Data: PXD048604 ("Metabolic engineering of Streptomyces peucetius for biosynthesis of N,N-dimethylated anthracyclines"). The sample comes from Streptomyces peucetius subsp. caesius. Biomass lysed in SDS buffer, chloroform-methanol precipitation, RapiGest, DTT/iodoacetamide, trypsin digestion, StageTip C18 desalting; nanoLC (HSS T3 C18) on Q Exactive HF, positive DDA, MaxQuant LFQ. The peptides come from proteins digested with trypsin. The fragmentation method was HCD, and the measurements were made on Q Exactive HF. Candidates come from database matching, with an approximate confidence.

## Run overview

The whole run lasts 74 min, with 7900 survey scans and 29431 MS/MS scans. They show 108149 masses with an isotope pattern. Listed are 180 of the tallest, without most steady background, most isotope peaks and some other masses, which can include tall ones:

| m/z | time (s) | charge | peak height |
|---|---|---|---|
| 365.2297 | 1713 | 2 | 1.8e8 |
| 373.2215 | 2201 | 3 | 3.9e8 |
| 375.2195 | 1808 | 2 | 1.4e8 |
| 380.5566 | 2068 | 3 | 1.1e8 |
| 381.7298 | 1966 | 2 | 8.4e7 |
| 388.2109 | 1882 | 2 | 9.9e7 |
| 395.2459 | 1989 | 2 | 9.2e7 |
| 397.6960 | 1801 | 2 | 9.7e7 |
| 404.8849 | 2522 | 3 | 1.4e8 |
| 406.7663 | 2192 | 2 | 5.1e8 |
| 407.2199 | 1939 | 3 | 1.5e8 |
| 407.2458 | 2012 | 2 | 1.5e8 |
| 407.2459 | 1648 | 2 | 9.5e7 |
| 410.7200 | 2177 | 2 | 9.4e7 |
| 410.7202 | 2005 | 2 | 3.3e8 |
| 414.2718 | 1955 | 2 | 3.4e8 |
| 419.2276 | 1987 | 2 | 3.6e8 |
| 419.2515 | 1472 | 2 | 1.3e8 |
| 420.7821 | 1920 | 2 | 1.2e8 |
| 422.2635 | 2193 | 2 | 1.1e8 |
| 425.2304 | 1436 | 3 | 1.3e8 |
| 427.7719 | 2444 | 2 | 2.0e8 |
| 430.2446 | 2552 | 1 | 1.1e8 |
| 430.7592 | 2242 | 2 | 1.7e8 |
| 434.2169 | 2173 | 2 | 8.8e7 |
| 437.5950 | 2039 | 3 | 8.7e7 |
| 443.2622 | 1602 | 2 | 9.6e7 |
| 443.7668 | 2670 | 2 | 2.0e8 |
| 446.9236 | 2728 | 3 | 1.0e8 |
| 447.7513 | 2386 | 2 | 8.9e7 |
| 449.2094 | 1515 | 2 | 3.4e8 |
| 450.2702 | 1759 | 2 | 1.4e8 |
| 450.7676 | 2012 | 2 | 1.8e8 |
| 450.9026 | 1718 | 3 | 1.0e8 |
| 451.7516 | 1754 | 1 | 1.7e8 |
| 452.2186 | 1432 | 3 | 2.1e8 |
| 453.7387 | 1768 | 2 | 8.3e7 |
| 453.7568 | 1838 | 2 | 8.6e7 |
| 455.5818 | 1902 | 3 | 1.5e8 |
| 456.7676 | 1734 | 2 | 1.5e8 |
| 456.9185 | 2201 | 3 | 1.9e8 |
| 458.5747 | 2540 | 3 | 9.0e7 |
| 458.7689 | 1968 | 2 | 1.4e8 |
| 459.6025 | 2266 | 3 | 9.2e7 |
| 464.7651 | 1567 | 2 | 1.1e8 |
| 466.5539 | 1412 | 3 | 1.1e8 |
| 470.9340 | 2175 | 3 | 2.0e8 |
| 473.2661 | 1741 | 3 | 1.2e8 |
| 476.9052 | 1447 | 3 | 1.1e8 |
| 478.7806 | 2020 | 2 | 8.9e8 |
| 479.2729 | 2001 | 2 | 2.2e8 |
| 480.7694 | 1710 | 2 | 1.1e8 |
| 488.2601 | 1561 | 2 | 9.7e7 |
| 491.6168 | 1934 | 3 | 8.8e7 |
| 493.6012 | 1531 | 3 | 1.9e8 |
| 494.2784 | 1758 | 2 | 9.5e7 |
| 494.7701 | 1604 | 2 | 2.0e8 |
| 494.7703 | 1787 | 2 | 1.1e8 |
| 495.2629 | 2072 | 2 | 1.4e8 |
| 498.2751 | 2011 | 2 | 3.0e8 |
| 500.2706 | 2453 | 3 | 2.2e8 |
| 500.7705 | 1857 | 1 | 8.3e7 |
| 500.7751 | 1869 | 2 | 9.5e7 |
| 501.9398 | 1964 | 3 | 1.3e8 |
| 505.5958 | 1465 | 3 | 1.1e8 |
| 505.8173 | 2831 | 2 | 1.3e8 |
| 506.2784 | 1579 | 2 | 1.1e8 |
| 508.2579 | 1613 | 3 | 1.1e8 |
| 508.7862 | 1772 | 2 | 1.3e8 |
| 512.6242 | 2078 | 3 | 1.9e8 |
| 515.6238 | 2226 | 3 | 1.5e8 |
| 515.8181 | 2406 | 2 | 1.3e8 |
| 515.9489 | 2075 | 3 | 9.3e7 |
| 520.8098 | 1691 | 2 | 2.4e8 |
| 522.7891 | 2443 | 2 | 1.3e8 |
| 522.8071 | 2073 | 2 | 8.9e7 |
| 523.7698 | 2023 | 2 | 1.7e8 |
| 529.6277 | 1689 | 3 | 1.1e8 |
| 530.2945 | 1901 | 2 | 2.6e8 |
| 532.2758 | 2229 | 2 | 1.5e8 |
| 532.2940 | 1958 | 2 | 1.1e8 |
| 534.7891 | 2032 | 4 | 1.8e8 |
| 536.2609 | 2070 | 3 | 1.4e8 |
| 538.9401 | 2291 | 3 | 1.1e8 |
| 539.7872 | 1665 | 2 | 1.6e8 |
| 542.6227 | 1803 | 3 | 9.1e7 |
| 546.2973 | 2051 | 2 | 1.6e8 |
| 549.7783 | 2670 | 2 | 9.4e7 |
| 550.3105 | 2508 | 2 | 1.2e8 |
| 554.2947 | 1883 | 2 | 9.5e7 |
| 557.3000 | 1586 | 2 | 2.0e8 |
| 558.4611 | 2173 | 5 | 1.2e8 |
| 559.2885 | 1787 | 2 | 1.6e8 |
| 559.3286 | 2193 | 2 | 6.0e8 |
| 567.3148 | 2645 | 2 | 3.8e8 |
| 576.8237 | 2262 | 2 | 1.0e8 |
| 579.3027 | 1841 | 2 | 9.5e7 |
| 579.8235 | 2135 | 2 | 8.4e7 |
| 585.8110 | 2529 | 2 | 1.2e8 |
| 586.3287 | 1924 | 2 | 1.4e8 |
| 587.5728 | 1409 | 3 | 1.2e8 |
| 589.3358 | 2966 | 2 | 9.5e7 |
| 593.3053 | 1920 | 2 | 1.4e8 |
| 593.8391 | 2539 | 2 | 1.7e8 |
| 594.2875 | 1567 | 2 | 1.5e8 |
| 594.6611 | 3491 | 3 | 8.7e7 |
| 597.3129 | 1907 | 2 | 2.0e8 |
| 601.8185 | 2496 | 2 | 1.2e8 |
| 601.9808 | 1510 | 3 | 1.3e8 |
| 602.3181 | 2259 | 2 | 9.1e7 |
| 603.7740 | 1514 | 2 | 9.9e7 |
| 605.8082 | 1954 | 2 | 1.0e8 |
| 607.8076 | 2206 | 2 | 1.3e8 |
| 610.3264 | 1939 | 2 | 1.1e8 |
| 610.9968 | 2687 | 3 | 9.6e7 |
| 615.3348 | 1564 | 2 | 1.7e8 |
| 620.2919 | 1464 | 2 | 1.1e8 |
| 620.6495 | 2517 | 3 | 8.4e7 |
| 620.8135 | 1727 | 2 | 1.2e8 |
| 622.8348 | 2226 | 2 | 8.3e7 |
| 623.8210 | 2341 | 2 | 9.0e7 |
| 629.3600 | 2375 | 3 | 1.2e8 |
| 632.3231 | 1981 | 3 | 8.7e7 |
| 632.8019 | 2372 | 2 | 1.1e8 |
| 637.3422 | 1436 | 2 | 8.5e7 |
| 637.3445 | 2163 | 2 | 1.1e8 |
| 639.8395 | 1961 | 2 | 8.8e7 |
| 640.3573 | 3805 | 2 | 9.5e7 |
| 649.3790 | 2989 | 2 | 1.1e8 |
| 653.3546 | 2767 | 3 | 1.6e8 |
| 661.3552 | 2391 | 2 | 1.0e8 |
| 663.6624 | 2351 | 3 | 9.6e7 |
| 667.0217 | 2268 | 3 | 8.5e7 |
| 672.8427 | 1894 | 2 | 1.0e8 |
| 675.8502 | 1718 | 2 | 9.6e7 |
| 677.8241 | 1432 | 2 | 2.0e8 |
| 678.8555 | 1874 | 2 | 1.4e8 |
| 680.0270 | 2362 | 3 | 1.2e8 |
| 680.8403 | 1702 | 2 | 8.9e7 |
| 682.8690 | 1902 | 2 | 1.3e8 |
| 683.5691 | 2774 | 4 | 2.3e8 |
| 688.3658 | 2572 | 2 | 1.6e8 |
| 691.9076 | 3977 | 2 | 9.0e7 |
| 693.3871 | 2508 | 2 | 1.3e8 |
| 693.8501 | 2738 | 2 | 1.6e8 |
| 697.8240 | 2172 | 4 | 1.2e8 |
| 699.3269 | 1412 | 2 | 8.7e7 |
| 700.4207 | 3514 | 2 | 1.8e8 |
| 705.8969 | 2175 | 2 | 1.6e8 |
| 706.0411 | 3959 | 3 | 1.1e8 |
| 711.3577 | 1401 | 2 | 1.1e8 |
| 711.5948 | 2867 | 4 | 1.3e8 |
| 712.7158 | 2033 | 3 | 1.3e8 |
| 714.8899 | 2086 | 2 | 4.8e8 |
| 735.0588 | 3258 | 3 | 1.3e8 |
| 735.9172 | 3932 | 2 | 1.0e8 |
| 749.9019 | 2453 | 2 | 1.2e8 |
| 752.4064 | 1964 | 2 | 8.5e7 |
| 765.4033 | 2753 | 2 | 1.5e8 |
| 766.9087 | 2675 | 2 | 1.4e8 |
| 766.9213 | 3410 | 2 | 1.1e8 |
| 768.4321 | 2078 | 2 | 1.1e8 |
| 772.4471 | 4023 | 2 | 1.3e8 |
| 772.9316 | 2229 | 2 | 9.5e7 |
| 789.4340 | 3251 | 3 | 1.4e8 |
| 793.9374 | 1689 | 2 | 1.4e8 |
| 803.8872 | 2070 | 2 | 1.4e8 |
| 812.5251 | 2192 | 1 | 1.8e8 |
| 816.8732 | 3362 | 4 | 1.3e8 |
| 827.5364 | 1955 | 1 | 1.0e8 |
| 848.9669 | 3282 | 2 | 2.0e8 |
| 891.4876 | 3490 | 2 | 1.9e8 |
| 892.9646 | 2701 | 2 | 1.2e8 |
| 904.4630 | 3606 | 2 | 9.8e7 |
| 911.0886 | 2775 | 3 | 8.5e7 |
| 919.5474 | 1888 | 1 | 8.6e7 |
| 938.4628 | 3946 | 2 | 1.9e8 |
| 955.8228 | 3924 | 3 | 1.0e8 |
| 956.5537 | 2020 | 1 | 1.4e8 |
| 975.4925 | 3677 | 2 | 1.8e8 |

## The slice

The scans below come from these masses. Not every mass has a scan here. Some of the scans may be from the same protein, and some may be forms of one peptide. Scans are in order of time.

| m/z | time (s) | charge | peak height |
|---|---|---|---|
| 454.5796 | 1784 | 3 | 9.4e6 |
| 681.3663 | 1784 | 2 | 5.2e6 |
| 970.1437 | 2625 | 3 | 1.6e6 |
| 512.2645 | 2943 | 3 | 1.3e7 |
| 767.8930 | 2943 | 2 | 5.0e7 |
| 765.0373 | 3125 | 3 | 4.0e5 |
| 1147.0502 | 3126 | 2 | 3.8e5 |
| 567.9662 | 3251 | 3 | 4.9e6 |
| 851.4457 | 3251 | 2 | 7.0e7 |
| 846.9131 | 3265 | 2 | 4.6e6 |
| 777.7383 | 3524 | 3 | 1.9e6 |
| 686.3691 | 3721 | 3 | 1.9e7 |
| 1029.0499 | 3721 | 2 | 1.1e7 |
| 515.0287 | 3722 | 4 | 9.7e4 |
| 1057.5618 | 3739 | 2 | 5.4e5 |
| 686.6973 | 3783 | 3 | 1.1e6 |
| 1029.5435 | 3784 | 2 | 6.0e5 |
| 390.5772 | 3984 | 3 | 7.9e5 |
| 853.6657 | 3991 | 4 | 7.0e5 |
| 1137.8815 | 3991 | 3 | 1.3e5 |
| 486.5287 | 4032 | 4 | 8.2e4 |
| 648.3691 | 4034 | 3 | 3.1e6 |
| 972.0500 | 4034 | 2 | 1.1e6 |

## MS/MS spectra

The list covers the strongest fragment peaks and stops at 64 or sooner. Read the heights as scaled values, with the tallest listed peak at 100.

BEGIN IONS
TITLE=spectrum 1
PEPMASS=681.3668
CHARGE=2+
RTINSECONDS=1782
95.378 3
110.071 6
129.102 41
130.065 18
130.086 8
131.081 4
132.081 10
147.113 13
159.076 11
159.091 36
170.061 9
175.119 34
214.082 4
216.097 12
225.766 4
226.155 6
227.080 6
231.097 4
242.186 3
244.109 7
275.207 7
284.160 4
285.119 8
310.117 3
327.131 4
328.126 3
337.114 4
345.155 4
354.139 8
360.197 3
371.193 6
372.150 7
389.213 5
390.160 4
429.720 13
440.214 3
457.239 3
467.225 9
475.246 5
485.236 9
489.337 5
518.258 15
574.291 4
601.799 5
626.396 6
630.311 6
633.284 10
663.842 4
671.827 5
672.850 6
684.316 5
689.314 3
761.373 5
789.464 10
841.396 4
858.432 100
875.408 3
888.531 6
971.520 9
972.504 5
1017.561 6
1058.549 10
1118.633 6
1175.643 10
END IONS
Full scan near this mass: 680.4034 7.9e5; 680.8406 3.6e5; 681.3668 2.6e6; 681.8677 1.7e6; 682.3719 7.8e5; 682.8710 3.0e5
Hits:
  WGTEVYHTLKK | confident
Source protein: Enolase (eno, A0ABY6I711)
Peak assignments:
- 110.071: Imm-H
- 129.102: y1-H2O+
- 130.086: y1-NH3+
- 147.113: y1+
- 159.091: Imm-W
- 244.109: b2+
- 275.207: y2+
- 345.155: b3+
- 489.337: y4+
- 626.396: y5+
- 672.850: precursor-NH3++
- 789.464: y6+
- 888.531: y7+
- 1017.561: y8+
- 1118.633: y9+
- 1175.643: y10+

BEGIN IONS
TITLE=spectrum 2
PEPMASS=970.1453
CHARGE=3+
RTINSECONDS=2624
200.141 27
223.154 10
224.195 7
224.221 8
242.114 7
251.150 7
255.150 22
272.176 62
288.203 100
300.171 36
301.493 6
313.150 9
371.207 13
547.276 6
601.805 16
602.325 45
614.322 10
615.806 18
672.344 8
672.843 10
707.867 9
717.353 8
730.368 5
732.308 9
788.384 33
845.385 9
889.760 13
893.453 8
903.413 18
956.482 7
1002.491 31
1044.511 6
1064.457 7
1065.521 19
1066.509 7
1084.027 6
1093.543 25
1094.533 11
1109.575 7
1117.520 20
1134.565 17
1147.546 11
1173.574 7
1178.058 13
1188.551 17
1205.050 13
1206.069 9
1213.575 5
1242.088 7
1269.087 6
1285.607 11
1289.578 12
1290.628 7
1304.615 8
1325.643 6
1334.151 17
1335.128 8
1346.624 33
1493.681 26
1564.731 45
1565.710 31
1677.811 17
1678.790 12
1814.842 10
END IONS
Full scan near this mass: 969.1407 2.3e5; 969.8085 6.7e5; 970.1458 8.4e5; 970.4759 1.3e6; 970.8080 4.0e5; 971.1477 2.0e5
Hits:
  AAVPSGASTGAFEALELRDGDQNRYQGK | fairly confident
Source protein: Enolase (eno, A0ABY6I711)
Peak assignments:
- 889.760: y25+++
- 893.453: y7+
- 1065.521: y9+
- 1084.027: y19++
- 1134.565: y20++
- 1178.058: y21++
- 1205.050: y22-NH3++
- 1213.575: y22++
- 1242.088: y23++
- 1285.607: y24++
- 1325.643: y25-NH3++
- 1334.151: y25++

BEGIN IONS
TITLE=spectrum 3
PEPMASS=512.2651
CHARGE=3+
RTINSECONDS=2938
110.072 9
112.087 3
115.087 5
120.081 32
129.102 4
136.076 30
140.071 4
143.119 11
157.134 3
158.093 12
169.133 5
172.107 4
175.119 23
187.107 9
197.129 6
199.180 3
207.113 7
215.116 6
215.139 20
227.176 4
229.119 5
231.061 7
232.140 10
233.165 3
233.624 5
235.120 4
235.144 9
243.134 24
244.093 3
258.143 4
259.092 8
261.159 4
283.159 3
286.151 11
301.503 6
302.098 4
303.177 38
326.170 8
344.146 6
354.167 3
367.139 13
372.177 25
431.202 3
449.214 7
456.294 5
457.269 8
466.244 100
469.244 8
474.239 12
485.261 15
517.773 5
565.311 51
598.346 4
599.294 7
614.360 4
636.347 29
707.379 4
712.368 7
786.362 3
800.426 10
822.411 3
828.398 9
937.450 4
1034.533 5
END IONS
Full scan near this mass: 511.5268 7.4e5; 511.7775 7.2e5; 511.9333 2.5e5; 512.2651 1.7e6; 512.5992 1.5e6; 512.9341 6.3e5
Hits:
  IEEILDDAAVYAGR | confident
Source protein: Enolase (eno, A0ABY6I711)
Peak assignments:
- 112.087: Imm-R-NH3
- 136.076: Imm-Y
- 158.093: y1-NH3+
- 175.119: y1+
- 199.180: internal IL-CO
- 215.116: y2-NH3+
- 215.139: a2+
- 227.176: internal IL
- 229.119: internal LD
- 231.061: internal DD
- 232.140: y2+
- 233.624: y4++
- 243.134: b2+
- 259.092: internal EE
- 283.159: y5++
- 286.151: y3-NH3+
- 302.098: internal DDA
- 303.177: y3+
- 344.146: internal LDD
- 354.167: b3-H2O+
- 372.177: b3+
- 449.214: y4-NH3+
- 457.269: a4+
- 466.244: y4+
- 485.261: b4+
- 565.311: y5+
- 598.346: b5+
- 636.347: y6+
- 707.379: y7+
- 822.411: y8+
- 828.398: b7+

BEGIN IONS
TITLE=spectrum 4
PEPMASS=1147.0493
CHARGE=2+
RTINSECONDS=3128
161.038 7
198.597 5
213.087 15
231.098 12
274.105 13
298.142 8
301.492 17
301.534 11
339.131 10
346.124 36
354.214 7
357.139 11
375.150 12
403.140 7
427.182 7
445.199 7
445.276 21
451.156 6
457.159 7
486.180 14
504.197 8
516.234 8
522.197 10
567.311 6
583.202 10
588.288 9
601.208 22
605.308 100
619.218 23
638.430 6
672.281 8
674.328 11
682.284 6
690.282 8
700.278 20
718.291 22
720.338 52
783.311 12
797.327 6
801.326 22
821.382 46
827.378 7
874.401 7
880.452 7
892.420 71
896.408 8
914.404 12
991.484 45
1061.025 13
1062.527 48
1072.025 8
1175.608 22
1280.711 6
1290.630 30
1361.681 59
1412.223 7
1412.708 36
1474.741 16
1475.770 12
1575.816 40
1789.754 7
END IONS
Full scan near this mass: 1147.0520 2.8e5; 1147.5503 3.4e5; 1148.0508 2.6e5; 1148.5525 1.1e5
Hits:
  SGETEDVTIADLAVATN(deam)C(cam)GQIK | confident
Source protein: Enolase (eno, A0ABY6I711)
Peak assignments:
- 213.087: internal ET-H2O
- 231.098: internal ET
- 274.105: b3+
- 346.124: internal TED
- 357.139: b4-H2O+
- 375.150: b4+
- 445.276: y4+
- 486.180: b5-H2O+
- 504.197: b5+
- 588.288: y5-NH3+
- 601.208: b6-H2O+
- 605.308: y5+
- 619.218: b6+
- 700.278: b7-H2O+
- 718.291: b7+
- 720.338: y6+
- 801.326: b8-H2O+
- 821.382: y7+
- 874.401: y8-H2O+
- 892.420: y8+
- 914.404: b9-H2O+
- 991.484: y9+
- 1062.527: y10+
- 1175.608: y11+
- 1290.630: y12+
- 1361.681: y13+
- 1474.741: y14+
- 1575.816: y15+

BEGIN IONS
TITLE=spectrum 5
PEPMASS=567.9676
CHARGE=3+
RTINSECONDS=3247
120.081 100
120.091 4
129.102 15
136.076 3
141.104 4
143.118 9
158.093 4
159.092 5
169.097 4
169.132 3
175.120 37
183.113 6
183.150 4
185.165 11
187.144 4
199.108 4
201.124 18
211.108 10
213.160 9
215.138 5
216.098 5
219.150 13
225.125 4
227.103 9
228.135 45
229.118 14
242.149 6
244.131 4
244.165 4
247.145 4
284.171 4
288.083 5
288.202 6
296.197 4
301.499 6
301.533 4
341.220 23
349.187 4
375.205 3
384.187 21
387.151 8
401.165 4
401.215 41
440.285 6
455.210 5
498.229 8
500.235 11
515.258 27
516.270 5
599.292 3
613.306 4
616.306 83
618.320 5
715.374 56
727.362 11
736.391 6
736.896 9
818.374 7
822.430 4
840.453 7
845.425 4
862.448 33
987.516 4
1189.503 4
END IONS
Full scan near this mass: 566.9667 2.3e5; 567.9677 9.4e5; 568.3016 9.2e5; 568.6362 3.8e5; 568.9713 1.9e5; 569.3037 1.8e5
Hits:
  VQIVGDDLFVTNPER | tentative
  VQLVGDDLFVTNPER | tentative
Source protein: Enolase (eno, A0ABY6I711)
Peak assignments, taking the likeliest candidate:
- 120.081: Imm-F
- 158.093: y1-NH3+
- 175.120: y1+
- 183.113: internal VT-H2O
- 185.165: internal IV-CO
- 199.108: internal PE-CO
- 201.124: internal VT
- 211.108: b2-NH3+
- 213.160: internal IV
- 216.098: internal TN
- 219.150: internal FV-CO
- 227.103: internal PE
- 228.135: b2+
- 229.118: internal DL
- 242.149: internal QI
- 247.145: internal FV
- 288.083: internal GDD
- 341.220: b3+
- 349.187: y6-H2O++
- 384.187: y3-NH3+
- 387.151: internal VGDD
- 401.165: internal GDDL
- 401.215: y3+
- 440.285: b4+
- 498.229: y4-NH3+
- 515.258: y4+
- 616.306: y5+
- 715.374: y6+
- 727.362: b7+
- 822.430: b8-H2O+
- 840.453: b8+
- 845.425: y7-NH3+
- 862.448: y7+
- 987.516: b9+

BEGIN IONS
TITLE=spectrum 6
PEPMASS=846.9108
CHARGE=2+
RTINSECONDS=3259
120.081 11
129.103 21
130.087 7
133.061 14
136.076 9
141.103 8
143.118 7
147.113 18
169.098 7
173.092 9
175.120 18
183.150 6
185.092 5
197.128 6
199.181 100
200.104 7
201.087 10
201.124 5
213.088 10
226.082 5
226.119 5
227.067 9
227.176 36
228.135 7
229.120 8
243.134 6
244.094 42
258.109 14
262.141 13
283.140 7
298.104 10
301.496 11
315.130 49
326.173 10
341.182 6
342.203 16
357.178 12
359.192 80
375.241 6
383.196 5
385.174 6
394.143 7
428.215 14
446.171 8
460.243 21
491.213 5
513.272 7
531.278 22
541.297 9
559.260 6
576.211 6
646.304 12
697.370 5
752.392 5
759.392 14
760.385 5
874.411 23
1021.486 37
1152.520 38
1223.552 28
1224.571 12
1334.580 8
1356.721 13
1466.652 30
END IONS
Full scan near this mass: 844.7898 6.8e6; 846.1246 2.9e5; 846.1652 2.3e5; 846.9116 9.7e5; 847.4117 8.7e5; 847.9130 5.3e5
Hits:
  LIDQAMFDLDATPDK | confident
Source protein: Enolase (eno, A0ABY6I711)
Peak assignments:
- 120.081: Imm-F
- 129.103: y1-H2O+
- 130.087: y1-NH3+
- 147.113: y1+
- 173.092: internal AT
- 185.092: internal PD-CO
- 199.181: a2+
- 200.104: internal QA
- 201.124: internal ID-CO
- 213.088: internal PD
- 227.176: b2+
- 229.120: internal ID
- 244.094: internal DQ
- 262.141: y2+
- 315.130: internal DQA
- 341.182: y3-H2O+
- 342.203: b3+
- 357.178: internal IDQ
- 359.192: y3+
- 385.174: internal DATP
- 394.143: internal MFD
- 428.215: internal IDQA
- 446.171: internal DQAM
- 460.243: y4+
- 491.213: internal FDLD
- 513.272: y5-H2O+
- 531.278: y5+
- 541.297: b5+
- 646.304: y6+
- 759.392: y7+
- 874.411: y8+
- 1021.486: y9+
- 1152.520: y10+
- 1223.552: y11+
- 1334.580: y12-NH3+
- 1466.652: y13+

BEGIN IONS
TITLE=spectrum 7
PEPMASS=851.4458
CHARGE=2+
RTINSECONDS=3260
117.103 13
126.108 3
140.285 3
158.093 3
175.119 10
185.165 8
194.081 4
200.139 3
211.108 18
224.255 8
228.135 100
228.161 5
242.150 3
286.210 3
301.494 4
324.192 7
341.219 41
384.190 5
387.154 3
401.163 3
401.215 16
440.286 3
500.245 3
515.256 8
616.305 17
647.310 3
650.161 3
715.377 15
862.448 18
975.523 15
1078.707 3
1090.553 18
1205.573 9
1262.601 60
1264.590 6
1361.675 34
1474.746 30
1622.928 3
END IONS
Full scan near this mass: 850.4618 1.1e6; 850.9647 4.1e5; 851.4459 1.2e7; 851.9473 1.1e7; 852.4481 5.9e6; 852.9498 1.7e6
Hits:
  VQIVGDDLFVTNPER | tentative
  VQLVGDDLFVTNPER | tentative
Source protein: Enolase (eno, A0ABY6I711)
Peak assignments, taking the likeliest candidate:
- 158.093: y1-NH3+
- 175.119: y1+
- 200.139: a2+
- 211.108: b2-NH3+
- 228.135: b2+
- 242.150: internal QI
- 324.192: b3-NH3+
- 341.219: b3+
- 384.190: y3-NH3+
- 387.154: internal VGDD
- 401.215: y3+
- 440.286: b4+
- 515.256: y4+
- 616.305: y5+
- 715.377: y6+
- 862.448: y7+
- 975.523: y8+
- 1090.553: y9+
- 1205.573: y10+
- 1262.601: y11+
- 1361.675: y12+
- 1474.746: y13+

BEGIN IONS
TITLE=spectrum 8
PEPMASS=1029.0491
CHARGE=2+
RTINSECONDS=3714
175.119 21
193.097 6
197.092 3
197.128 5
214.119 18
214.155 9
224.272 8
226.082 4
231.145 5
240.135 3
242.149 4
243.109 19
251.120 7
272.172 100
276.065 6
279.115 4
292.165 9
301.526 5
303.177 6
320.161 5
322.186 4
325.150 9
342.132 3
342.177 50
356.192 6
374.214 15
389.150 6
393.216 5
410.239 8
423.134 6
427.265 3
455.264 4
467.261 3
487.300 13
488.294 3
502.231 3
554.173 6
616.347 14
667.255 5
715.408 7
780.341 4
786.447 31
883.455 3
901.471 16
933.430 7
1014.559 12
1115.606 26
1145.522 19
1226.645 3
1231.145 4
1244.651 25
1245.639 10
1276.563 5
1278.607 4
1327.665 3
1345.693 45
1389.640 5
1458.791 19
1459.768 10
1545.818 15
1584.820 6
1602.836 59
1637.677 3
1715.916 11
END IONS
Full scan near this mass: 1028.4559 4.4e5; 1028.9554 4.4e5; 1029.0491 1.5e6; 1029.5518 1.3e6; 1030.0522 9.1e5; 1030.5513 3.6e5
Hits:
  VNQIGSLTETLDAVELAQR | confident
Source protein: Enolase (eno, A0ABY6I711)
Peak assignments:
- 175.119: y1+
- 197.092: b2-NH3+
- 214.119: b2+
- 214.155: internal QI-CO
- 242.149: internal QI
- 243.109: internal NQ
- 303.177: y2+
- 325.150: b3-NH3+
- 342.177: b3+
- 356.192: internal NQI
- 374.214: y3+
- 427.265: a4+
- 455.264: b4+
- 487.300: y4+
- 616.347: y5+
- 715.408: y6+
- 786.447: y7+
- 883.455: y8-H2O+
- 901.471: y8+
- 1014.559: y9+
- 1115.606: y10+
- 1226.645: y11-H2O+
- 1244.651: y11+
- 1345.693: y12+
- 1458.791: y13+
- 1545.818: y14+
- 1584.820: y15-H2O+
- 1602.836: y15+
- 1715.916: y16+

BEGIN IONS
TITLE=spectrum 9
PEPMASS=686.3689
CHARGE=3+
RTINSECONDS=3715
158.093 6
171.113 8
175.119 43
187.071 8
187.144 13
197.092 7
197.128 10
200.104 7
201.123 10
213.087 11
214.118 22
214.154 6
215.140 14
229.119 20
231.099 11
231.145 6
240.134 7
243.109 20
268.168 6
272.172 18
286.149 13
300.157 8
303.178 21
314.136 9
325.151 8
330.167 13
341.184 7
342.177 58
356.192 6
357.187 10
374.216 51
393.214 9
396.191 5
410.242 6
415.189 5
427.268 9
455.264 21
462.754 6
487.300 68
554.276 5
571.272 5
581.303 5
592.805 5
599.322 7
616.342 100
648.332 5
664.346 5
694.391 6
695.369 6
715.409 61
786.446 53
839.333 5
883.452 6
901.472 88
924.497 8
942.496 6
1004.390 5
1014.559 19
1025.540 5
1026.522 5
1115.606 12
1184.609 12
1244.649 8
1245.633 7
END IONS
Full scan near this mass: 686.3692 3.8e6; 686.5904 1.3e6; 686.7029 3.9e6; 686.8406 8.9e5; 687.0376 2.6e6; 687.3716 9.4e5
Same neutral mass as scan 8, in a different charge state and at about the same time. The peaks in common include scan 8's y4+, y5+, y6+, y7+, y8+, y9+, y10+ and y11+.
Hits:
  VNQIGSLTETLDAVELAQR | confident
Source protein: Enolase (eno, A0ABY6I711)
Peak assignments:
- 158.093: y1-NH3+
- 171.113: internal IG
- 175.119: y1+
- 187.071: internal DA
- 187.144: internal LT-CO
- 197.092: b2-NH3+
- 197.128: internal LT-H2O
- 200.104: internal AQ
- 201.123: internal SL
- 213.087: internal TE-H2O
- 214.118: b2+
- 215.140: internal LT
- 229.119: internal LD
- 231.099: internal TE
- 243.109: internal NQ
- 286.149: y2-NH3+
- 300.157: y5-NH3++
- 303.178: y2+
- 325.151: b3-NH3+
- 330.167: internal TLD
- 342.177: b3+
- 356.192: internal NQI
- 357.187: y3-NH3+
- 374.216: y3+
- 427.268: a4+
- 455.264: b4+
- 487.300: y4+
- 581.303: b6-H2O+
- 599.322: b6+
- 616.342: y5+
- 664.346: y12-H2O++
- 694.391: b7-H2O+
- 695.369: b7-NH3+
- 715.409: y6+
- 786.446: y7+
- 901.472: y8+
- 942.496: b9+
- 1014.559: y9+
- 1026.522: b10-NH3+
- 1115.606: y10+
- 1244.649: y11+

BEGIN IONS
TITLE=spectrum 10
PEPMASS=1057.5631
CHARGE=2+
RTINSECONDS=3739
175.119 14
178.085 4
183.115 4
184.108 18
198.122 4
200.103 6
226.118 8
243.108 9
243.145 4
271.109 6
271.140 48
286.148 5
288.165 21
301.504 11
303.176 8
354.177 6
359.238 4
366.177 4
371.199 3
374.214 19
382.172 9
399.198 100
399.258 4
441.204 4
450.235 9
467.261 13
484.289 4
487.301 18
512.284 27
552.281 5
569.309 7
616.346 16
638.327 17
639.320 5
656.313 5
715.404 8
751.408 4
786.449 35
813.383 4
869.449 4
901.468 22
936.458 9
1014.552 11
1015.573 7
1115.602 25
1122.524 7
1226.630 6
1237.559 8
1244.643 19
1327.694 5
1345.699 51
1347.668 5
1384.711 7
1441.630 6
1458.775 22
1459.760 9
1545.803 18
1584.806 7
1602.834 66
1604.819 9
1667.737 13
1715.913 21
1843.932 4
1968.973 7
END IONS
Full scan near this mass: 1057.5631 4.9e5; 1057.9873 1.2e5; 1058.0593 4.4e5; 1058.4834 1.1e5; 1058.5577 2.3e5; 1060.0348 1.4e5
Against scan 9, the neutral mass is about 57.03 Da heavier. Shared peaks include scan 9's y4+, y5+, y6+, y7+, y8+, y9+, y10+ and y11+. Moved by the same mass: that scan's b2+ to 271.140, b3+ to 399.198, b4+ to 512.284.
Hits:
  (cam)-VNQIGSLTETLDAVELAQR | leaning
Source protein: Enolase (eno, A0ABY6I711), if the peptide is right
Peak assignments:
- 175.119: y1+
- 200.103: internal AQ
- 243.108: internal NQ
- 243.145: a2+
- 271.140: b2+
- 286.148: y2-NH3+
- 303.176: y2+
- 371.199: a3+
- 374.214: y3+
- 382.172: b3-NH3+
- 399.198: b3+
- 484.289: a4+
- 487.301: y4+
- 512.284: b4+
- 552.281: b5-NH3+
- 569.309: b5+
- 616.346: y5+
- 638.327: b6-H2O+
- 639.320: b6-NH3+
- 715.404: y6+
- 751.408: b7-H2O+
- 786.449: y7+
- 901.468: y8+
- 1014.552: y9+
- 1115.602: y10+
- 1226.630: y11-H2O+
- 1244.643: y11+
- 1327.694: y12-H2O+
- 1345.699: y12+
- 1458.775: y13+
- 1545.803: y14+
- 1584.806: y15-H2O+
- 1602.834: y15+
- 1715.913: y16+

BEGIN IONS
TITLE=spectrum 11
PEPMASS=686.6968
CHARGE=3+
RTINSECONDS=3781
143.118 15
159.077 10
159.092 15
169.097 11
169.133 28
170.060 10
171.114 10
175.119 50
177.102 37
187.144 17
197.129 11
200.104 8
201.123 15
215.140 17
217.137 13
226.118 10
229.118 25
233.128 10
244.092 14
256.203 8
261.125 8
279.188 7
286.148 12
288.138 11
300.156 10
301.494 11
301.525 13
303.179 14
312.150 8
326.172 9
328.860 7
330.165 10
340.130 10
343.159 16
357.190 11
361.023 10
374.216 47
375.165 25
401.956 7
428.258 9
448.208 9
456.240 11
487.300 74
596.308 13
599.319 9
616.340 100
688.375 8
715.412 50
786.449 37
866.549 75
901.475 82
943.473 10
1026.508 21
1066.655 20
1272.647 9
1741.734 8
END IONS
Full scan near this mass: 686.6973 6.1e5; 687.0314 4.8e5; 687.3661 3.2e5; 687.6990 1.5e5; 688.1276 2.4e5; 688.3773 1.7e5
Against scan 9, this peptide measures about 0.98 Da heavier. Shared peaks include scan 9's y1+, y2+, y3+, y4+, y5+, y6+, y7+ and y8+. Shifted by that mass: scan 9's b3+ to 343.159, b9+ to 943.473.
Hits:
  VN(deam)QIGSLTETLDAVELAQR | fairly confident
Source protein: Enolase (eno, A0ABY6I711)
Peak assignments:
- 143.118: internal IG-CO
- 171.114: internal IG
- 175.119: y1+
- 187.144: internal LT-CO
- 197.129: internal LT-H2O
- 200.104: internal AQ
- 201.123: internal SL
- 215.140: internal LT
- 229.118: internal LD
- 244.092: internal N(deam)Q
- 286.148: y2-NH3+
- 300.156: internal LDA
- 303.179: y2+
- 330.165: internal TLD
- 343.159: b3+
- 357.190: y3-NH3+
- 374.216: y3+
- 487.300: y4+
- 599.319: y5-NH3+
- 616.340: y5+
- 715.412: y6+
- 786.449: y7+
- 901.475: y8+
- 943.473: b9+
- 1026.508: b10-H2O+
- 1272.647: b12+

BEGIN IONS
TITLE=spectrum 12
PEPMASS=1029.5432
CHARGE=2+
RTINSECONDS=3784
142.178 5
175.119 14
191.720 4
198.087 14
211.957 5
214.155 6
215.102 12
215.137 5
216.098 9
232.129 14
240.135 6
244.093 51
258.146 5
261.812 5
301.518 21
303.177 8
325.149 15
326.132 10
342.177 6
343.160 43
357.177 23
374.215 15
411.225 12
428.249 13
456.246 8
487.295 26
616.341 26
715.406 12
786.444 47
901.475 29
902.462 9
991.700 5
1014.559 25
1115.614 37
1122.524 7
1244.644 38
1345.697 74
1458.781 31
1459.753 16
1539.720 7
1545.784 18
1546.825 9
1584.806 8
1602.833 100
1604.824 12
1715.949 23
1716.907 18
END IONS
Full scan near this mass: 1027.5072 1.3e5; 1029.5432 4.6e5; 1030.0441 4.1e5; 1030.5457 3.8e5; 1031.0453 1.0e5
Same neutral mass as scan 11, at another charge and at about the same time. Shared peaks include that scan's y1+, y2+, y3+, y4+, y5+, y6+, y7+ and y8+.
Hits:
  VN(deam)QIGSLTETLDAVELAQR | fairly confident
Source protein: Enolase (eno, A0ABY6I711)
Peak assignments:
- 175.119: y1+
- 215.102: b2+
- 216.098: internal N(deam)Q-CO
- 240.135: internal IGS-H2O
- 244.093: internal N(deam)Q
- 258.146: internal IGS
- 303.177: y2+
- 325.149: b3-H2O+
- 326.132: b3-NH3+
- 343.160: b3+
- 357.177: internal N(deam)QI
- 374.215: y3+
- 428.249: a4+
- 456.246: b4+
- 487.295: y4+
- 616.341: y5+
- 715.406: y6+
- 786.444: y7+
- 901.475: y8+
- 1014.559: y9+
- 1115.614: y10+
- 1244.644: y11+
- 1345.697: y12+
- 1458.781: y13+
- 1584.806: y15-H2O+
- 1602.833: y15+

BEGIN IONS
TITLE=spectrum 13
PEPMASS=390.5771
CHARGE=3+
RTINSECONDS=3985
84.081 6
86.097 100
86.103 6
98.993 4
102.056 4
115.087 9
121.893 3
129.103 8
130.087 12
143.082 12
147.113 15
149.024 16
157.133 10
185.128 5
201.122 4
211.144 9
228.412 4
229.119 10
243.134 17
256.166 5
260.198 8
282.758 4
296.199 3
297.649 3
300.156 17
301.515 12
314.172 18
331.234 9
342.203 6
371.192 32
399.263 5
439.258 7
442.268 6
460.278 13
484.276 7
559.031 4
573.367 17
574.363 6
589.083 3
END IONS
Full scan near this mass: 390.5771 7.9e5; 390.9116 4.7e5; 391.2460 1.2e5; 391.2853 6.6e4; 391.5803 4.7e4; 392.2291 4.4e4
Hits:
  AALDLILEAIK | leaning
  AALDLIIEAIK | doubtful
Source protein: Enolase (eno, A0ABY6I711)
Peak assignments, taking the likeliest candidate:
- 84.081: Imm-K-NH3
- 86.097: Imm-L/I
- 102.056: Imm-E
- 115.087: a2+
- 129.103: y1-H2O+
- 130.087: y1-NH3+
- 143.082: b2+
- 147.113: y1+
- 157.133: internal AL-CO
- 185.128: internal AL
- 201.122: internal LD-CO
- 229.119: internal LD
- 243.134: internal LE
- 256.166: b3+
- 260.198: y2+
- 300.156: internal ALD
- 314.172: internal LEA
- 331.234: y3+
- 342.203: internal LDL
- 371.192: b4+
- 442.268: y4-H2O+
- 460.278: y4+
- 484.276: b5+
- 573.367: y5+

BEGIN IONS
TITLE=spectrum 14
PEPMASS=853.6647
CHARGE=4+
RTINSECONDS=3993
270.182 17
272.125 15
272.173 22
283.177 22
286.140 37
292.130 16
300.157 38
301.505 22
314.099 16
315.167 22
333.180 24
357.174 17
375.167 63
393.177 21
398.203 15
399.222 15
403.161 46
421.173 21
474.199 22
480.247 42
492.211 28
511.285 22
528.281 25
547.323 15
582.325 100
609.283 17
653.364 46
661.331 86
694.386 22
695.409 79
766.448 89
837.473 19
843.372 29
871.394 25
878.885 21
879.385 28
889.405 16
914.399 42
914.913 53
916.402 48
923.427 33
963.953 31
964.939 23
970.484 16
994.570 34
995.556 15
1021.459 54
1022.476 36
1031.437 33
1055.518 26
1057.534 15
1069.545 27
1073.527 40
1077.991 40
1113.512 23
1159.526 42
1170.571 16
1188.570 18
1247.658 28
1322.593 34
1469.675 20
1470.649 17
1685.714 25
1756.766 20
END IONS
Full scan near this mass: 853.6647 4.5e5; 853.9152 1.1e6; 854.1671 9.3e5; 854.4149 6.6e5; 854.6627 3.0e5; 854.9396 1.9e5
Hits:
  EAGYAPGKDIALALDVAASEFYKDGSYEFEGK | confident
Source protein: Enolase (eno, A0ABY6I711)
Peak assignments:
- 283.177: internal PGK
- 286.140: internal DVA
- 292.130: internal AGY
- 300.157: internal DIA
- 315.167: y3-H2O+
- 333.180: y3+
- 357.174: internal DVAA
- 393.177: a4+
- 398.203: internal PGKD
- 399.222: internal ALDV
- 403.161: b4-H2O+
- 421.173: b4+
- 474.199: b5-H2O+
- 480.247: y4+
- 492.211: b5+
- 511.285: internal PGKDI
- 582.325: internal PGKDIA
- 609.283: y5+
- 843.372: y14++
- 871.394: b9-H2O+
- 878.885: y15++
- 879.385: y15++ 13C
- 889.405: b9+
- 914.399: y16++
- 916.402: y8+
- 963.953: y17++
- 1021.459: y18++
- 1031.437: y9+
- 1055.518: b11-H2O+
- 1073.527: b11+
- 1077.991: y19++
- 1113.512: y20++
- 1159.526: y10+
- 1322.593: y11+
- 1469.675: y12+
- 1685.714: y14+
- 1756.766: y15+

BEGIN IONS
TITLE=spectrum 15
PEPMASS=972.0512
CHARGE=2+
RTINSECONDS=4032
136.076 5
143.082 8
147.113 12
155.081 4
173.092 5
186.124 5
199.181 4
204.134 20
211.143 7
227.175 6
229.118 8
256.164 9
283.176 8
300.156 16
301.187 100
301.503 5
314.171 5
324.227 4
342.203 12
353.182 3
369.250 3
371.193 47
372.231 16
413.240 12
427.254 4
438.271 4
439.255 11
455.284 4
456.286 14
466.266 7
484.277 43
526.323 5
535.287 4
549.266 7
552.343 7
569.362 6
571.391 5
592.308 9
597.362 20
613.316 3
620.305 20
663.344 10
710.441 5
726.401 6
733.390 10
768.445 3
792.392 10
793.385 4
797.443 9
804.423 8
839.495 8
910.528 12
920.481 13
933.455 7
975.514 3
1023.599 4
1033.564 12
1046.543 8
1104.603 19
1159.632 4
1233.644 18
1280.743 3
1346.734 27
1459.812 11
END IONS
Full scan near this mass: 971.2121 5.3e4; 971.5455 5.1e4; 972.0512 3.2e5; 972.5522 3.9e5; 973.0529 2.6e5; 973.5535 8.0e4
Hits:
  AALDLILEAIKEAGYAPGK | confident
Source protein: Enolase (eno, A0ABY6I711)
Peak assignments:
- 136.076: Imm-Y
- 143.082: b2+
- 147.113: y1+
- 155.081: internal PG
- 186.124: y2-H2O+
- 199.181: internal LI-CO
- 204.134: y2+
- 227.175: internal LI
- 229.118: internal LD
- 256.164: b3+
- 283.176: y3-H2O+
- 300.156: internal ALD
- 301.187: y3+
- 314.171: internal LEA
- 342.203: internal LDL
- 353.182: b4-H2O+
- 371.193: b4+
- 372.231: y4+
- 413.240: internal ALDL
- 427.254: internal ILEA
- 455.284: internal LDLI
- 466.266: b5-H2O+
- 484.277: b5+
- 535.287: y5+
- 569.362: a6+
- 592.308: y6+
- 597.362: b6+
- 663.344: y7+
- 710.441: b7+
- 792.392: y8+
- 839.495: b8+
- 910.528: b9+
- 920.481: y9+
- 1023.599: b10+
- 1033.564: y10+
- 1104.603: y11+
- 1233.644: y12+
- 1280.743: b12+
- 1346.734: y13+
- 1459.812: y14+

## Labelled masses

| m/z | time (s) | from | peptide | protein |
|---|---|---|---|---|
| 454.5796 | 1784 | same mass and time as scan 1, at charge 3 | WGTEVYHTLKK | eno |
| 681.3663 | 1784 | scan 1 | WGTEVYHTLKK | eno |
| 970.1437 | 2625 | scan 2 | AAVPSGASTGAFEALELRDGDQNRYQGK | eno |
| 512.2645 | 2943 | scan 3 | IEEILDDAAVYAGR | eno |
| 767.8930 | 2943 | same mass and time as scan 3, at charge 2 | IEEILDDAAVYAGR | eno |
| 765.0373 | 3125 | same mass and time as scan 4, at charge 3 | SGETEDVTIADLAVATN(deam)C(cam)GQIK | eno |
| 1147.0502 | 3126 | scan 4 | SGETEDVTIADLAVATN(deam)C(cam)GQIK | eno |
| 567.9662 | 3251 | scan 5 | VQIVGDDLFVTNPER (I or L uncertain) | eno |
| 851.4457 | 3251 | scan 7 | VQIVGDDLFVTNPER (I or L uncertain) | eno |
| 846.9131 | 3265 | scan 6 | LIDQAMFDLDATPDK | eno |
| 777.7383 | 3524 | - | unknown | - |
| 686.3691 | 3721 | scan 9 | VNQIGSLTETLDAVELAQR | eno |
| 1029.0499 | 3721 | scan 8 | VNQIGSLTETLDAVELAQR | eno |
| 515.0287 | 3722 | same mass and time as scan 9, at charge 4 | VNQIGSLTETLDAVELAQR | eno |
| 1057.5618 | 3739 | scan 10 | (cam)-VNQIGSLTETLDAVELAQR (uncertain) | eno, if the peptide is right |
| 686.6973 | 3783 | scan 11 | VN(deam)QIGSLTETLDAVELAQR | eno |
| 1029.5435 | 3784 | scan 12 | VN(deam)QIGSLTETLDAVELAQR | eno |
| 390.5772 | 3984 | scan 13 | AALDLILEAIK (I or L uncertain) | eno |
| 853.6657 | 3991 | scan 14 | EAGYAPGKDIALALDVAASEFYKDGSYEFEGK | eno |
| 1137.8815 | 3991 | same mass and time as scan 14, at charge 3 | EAGYAPGKDIALALDVAASEFYKDGSYEFEGK | eno |
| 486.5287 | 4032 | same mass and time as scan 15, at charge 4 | AALDLILEAIKEAGYAPGK | eno |
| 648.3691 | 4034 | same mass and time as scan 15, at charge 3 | AALDLILEAIKEAGYAPGK | eno |
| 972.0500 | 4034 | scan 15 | AALDLILEAIKEAGYAPGK | eno |

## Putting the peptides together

- Scans 1, 2, 3, 4, 5, 6, 7, 8, 9, 11, 12, 13, 14 and 15: 10 peptides of Enolase (eno, A0ABY6I711). These scans cover residues 37-64, 91-105, 183-193, 219-261, 307-321, 338-356, 367-388 and 407-420 of its 430 residues. Scan 10 may belong here too.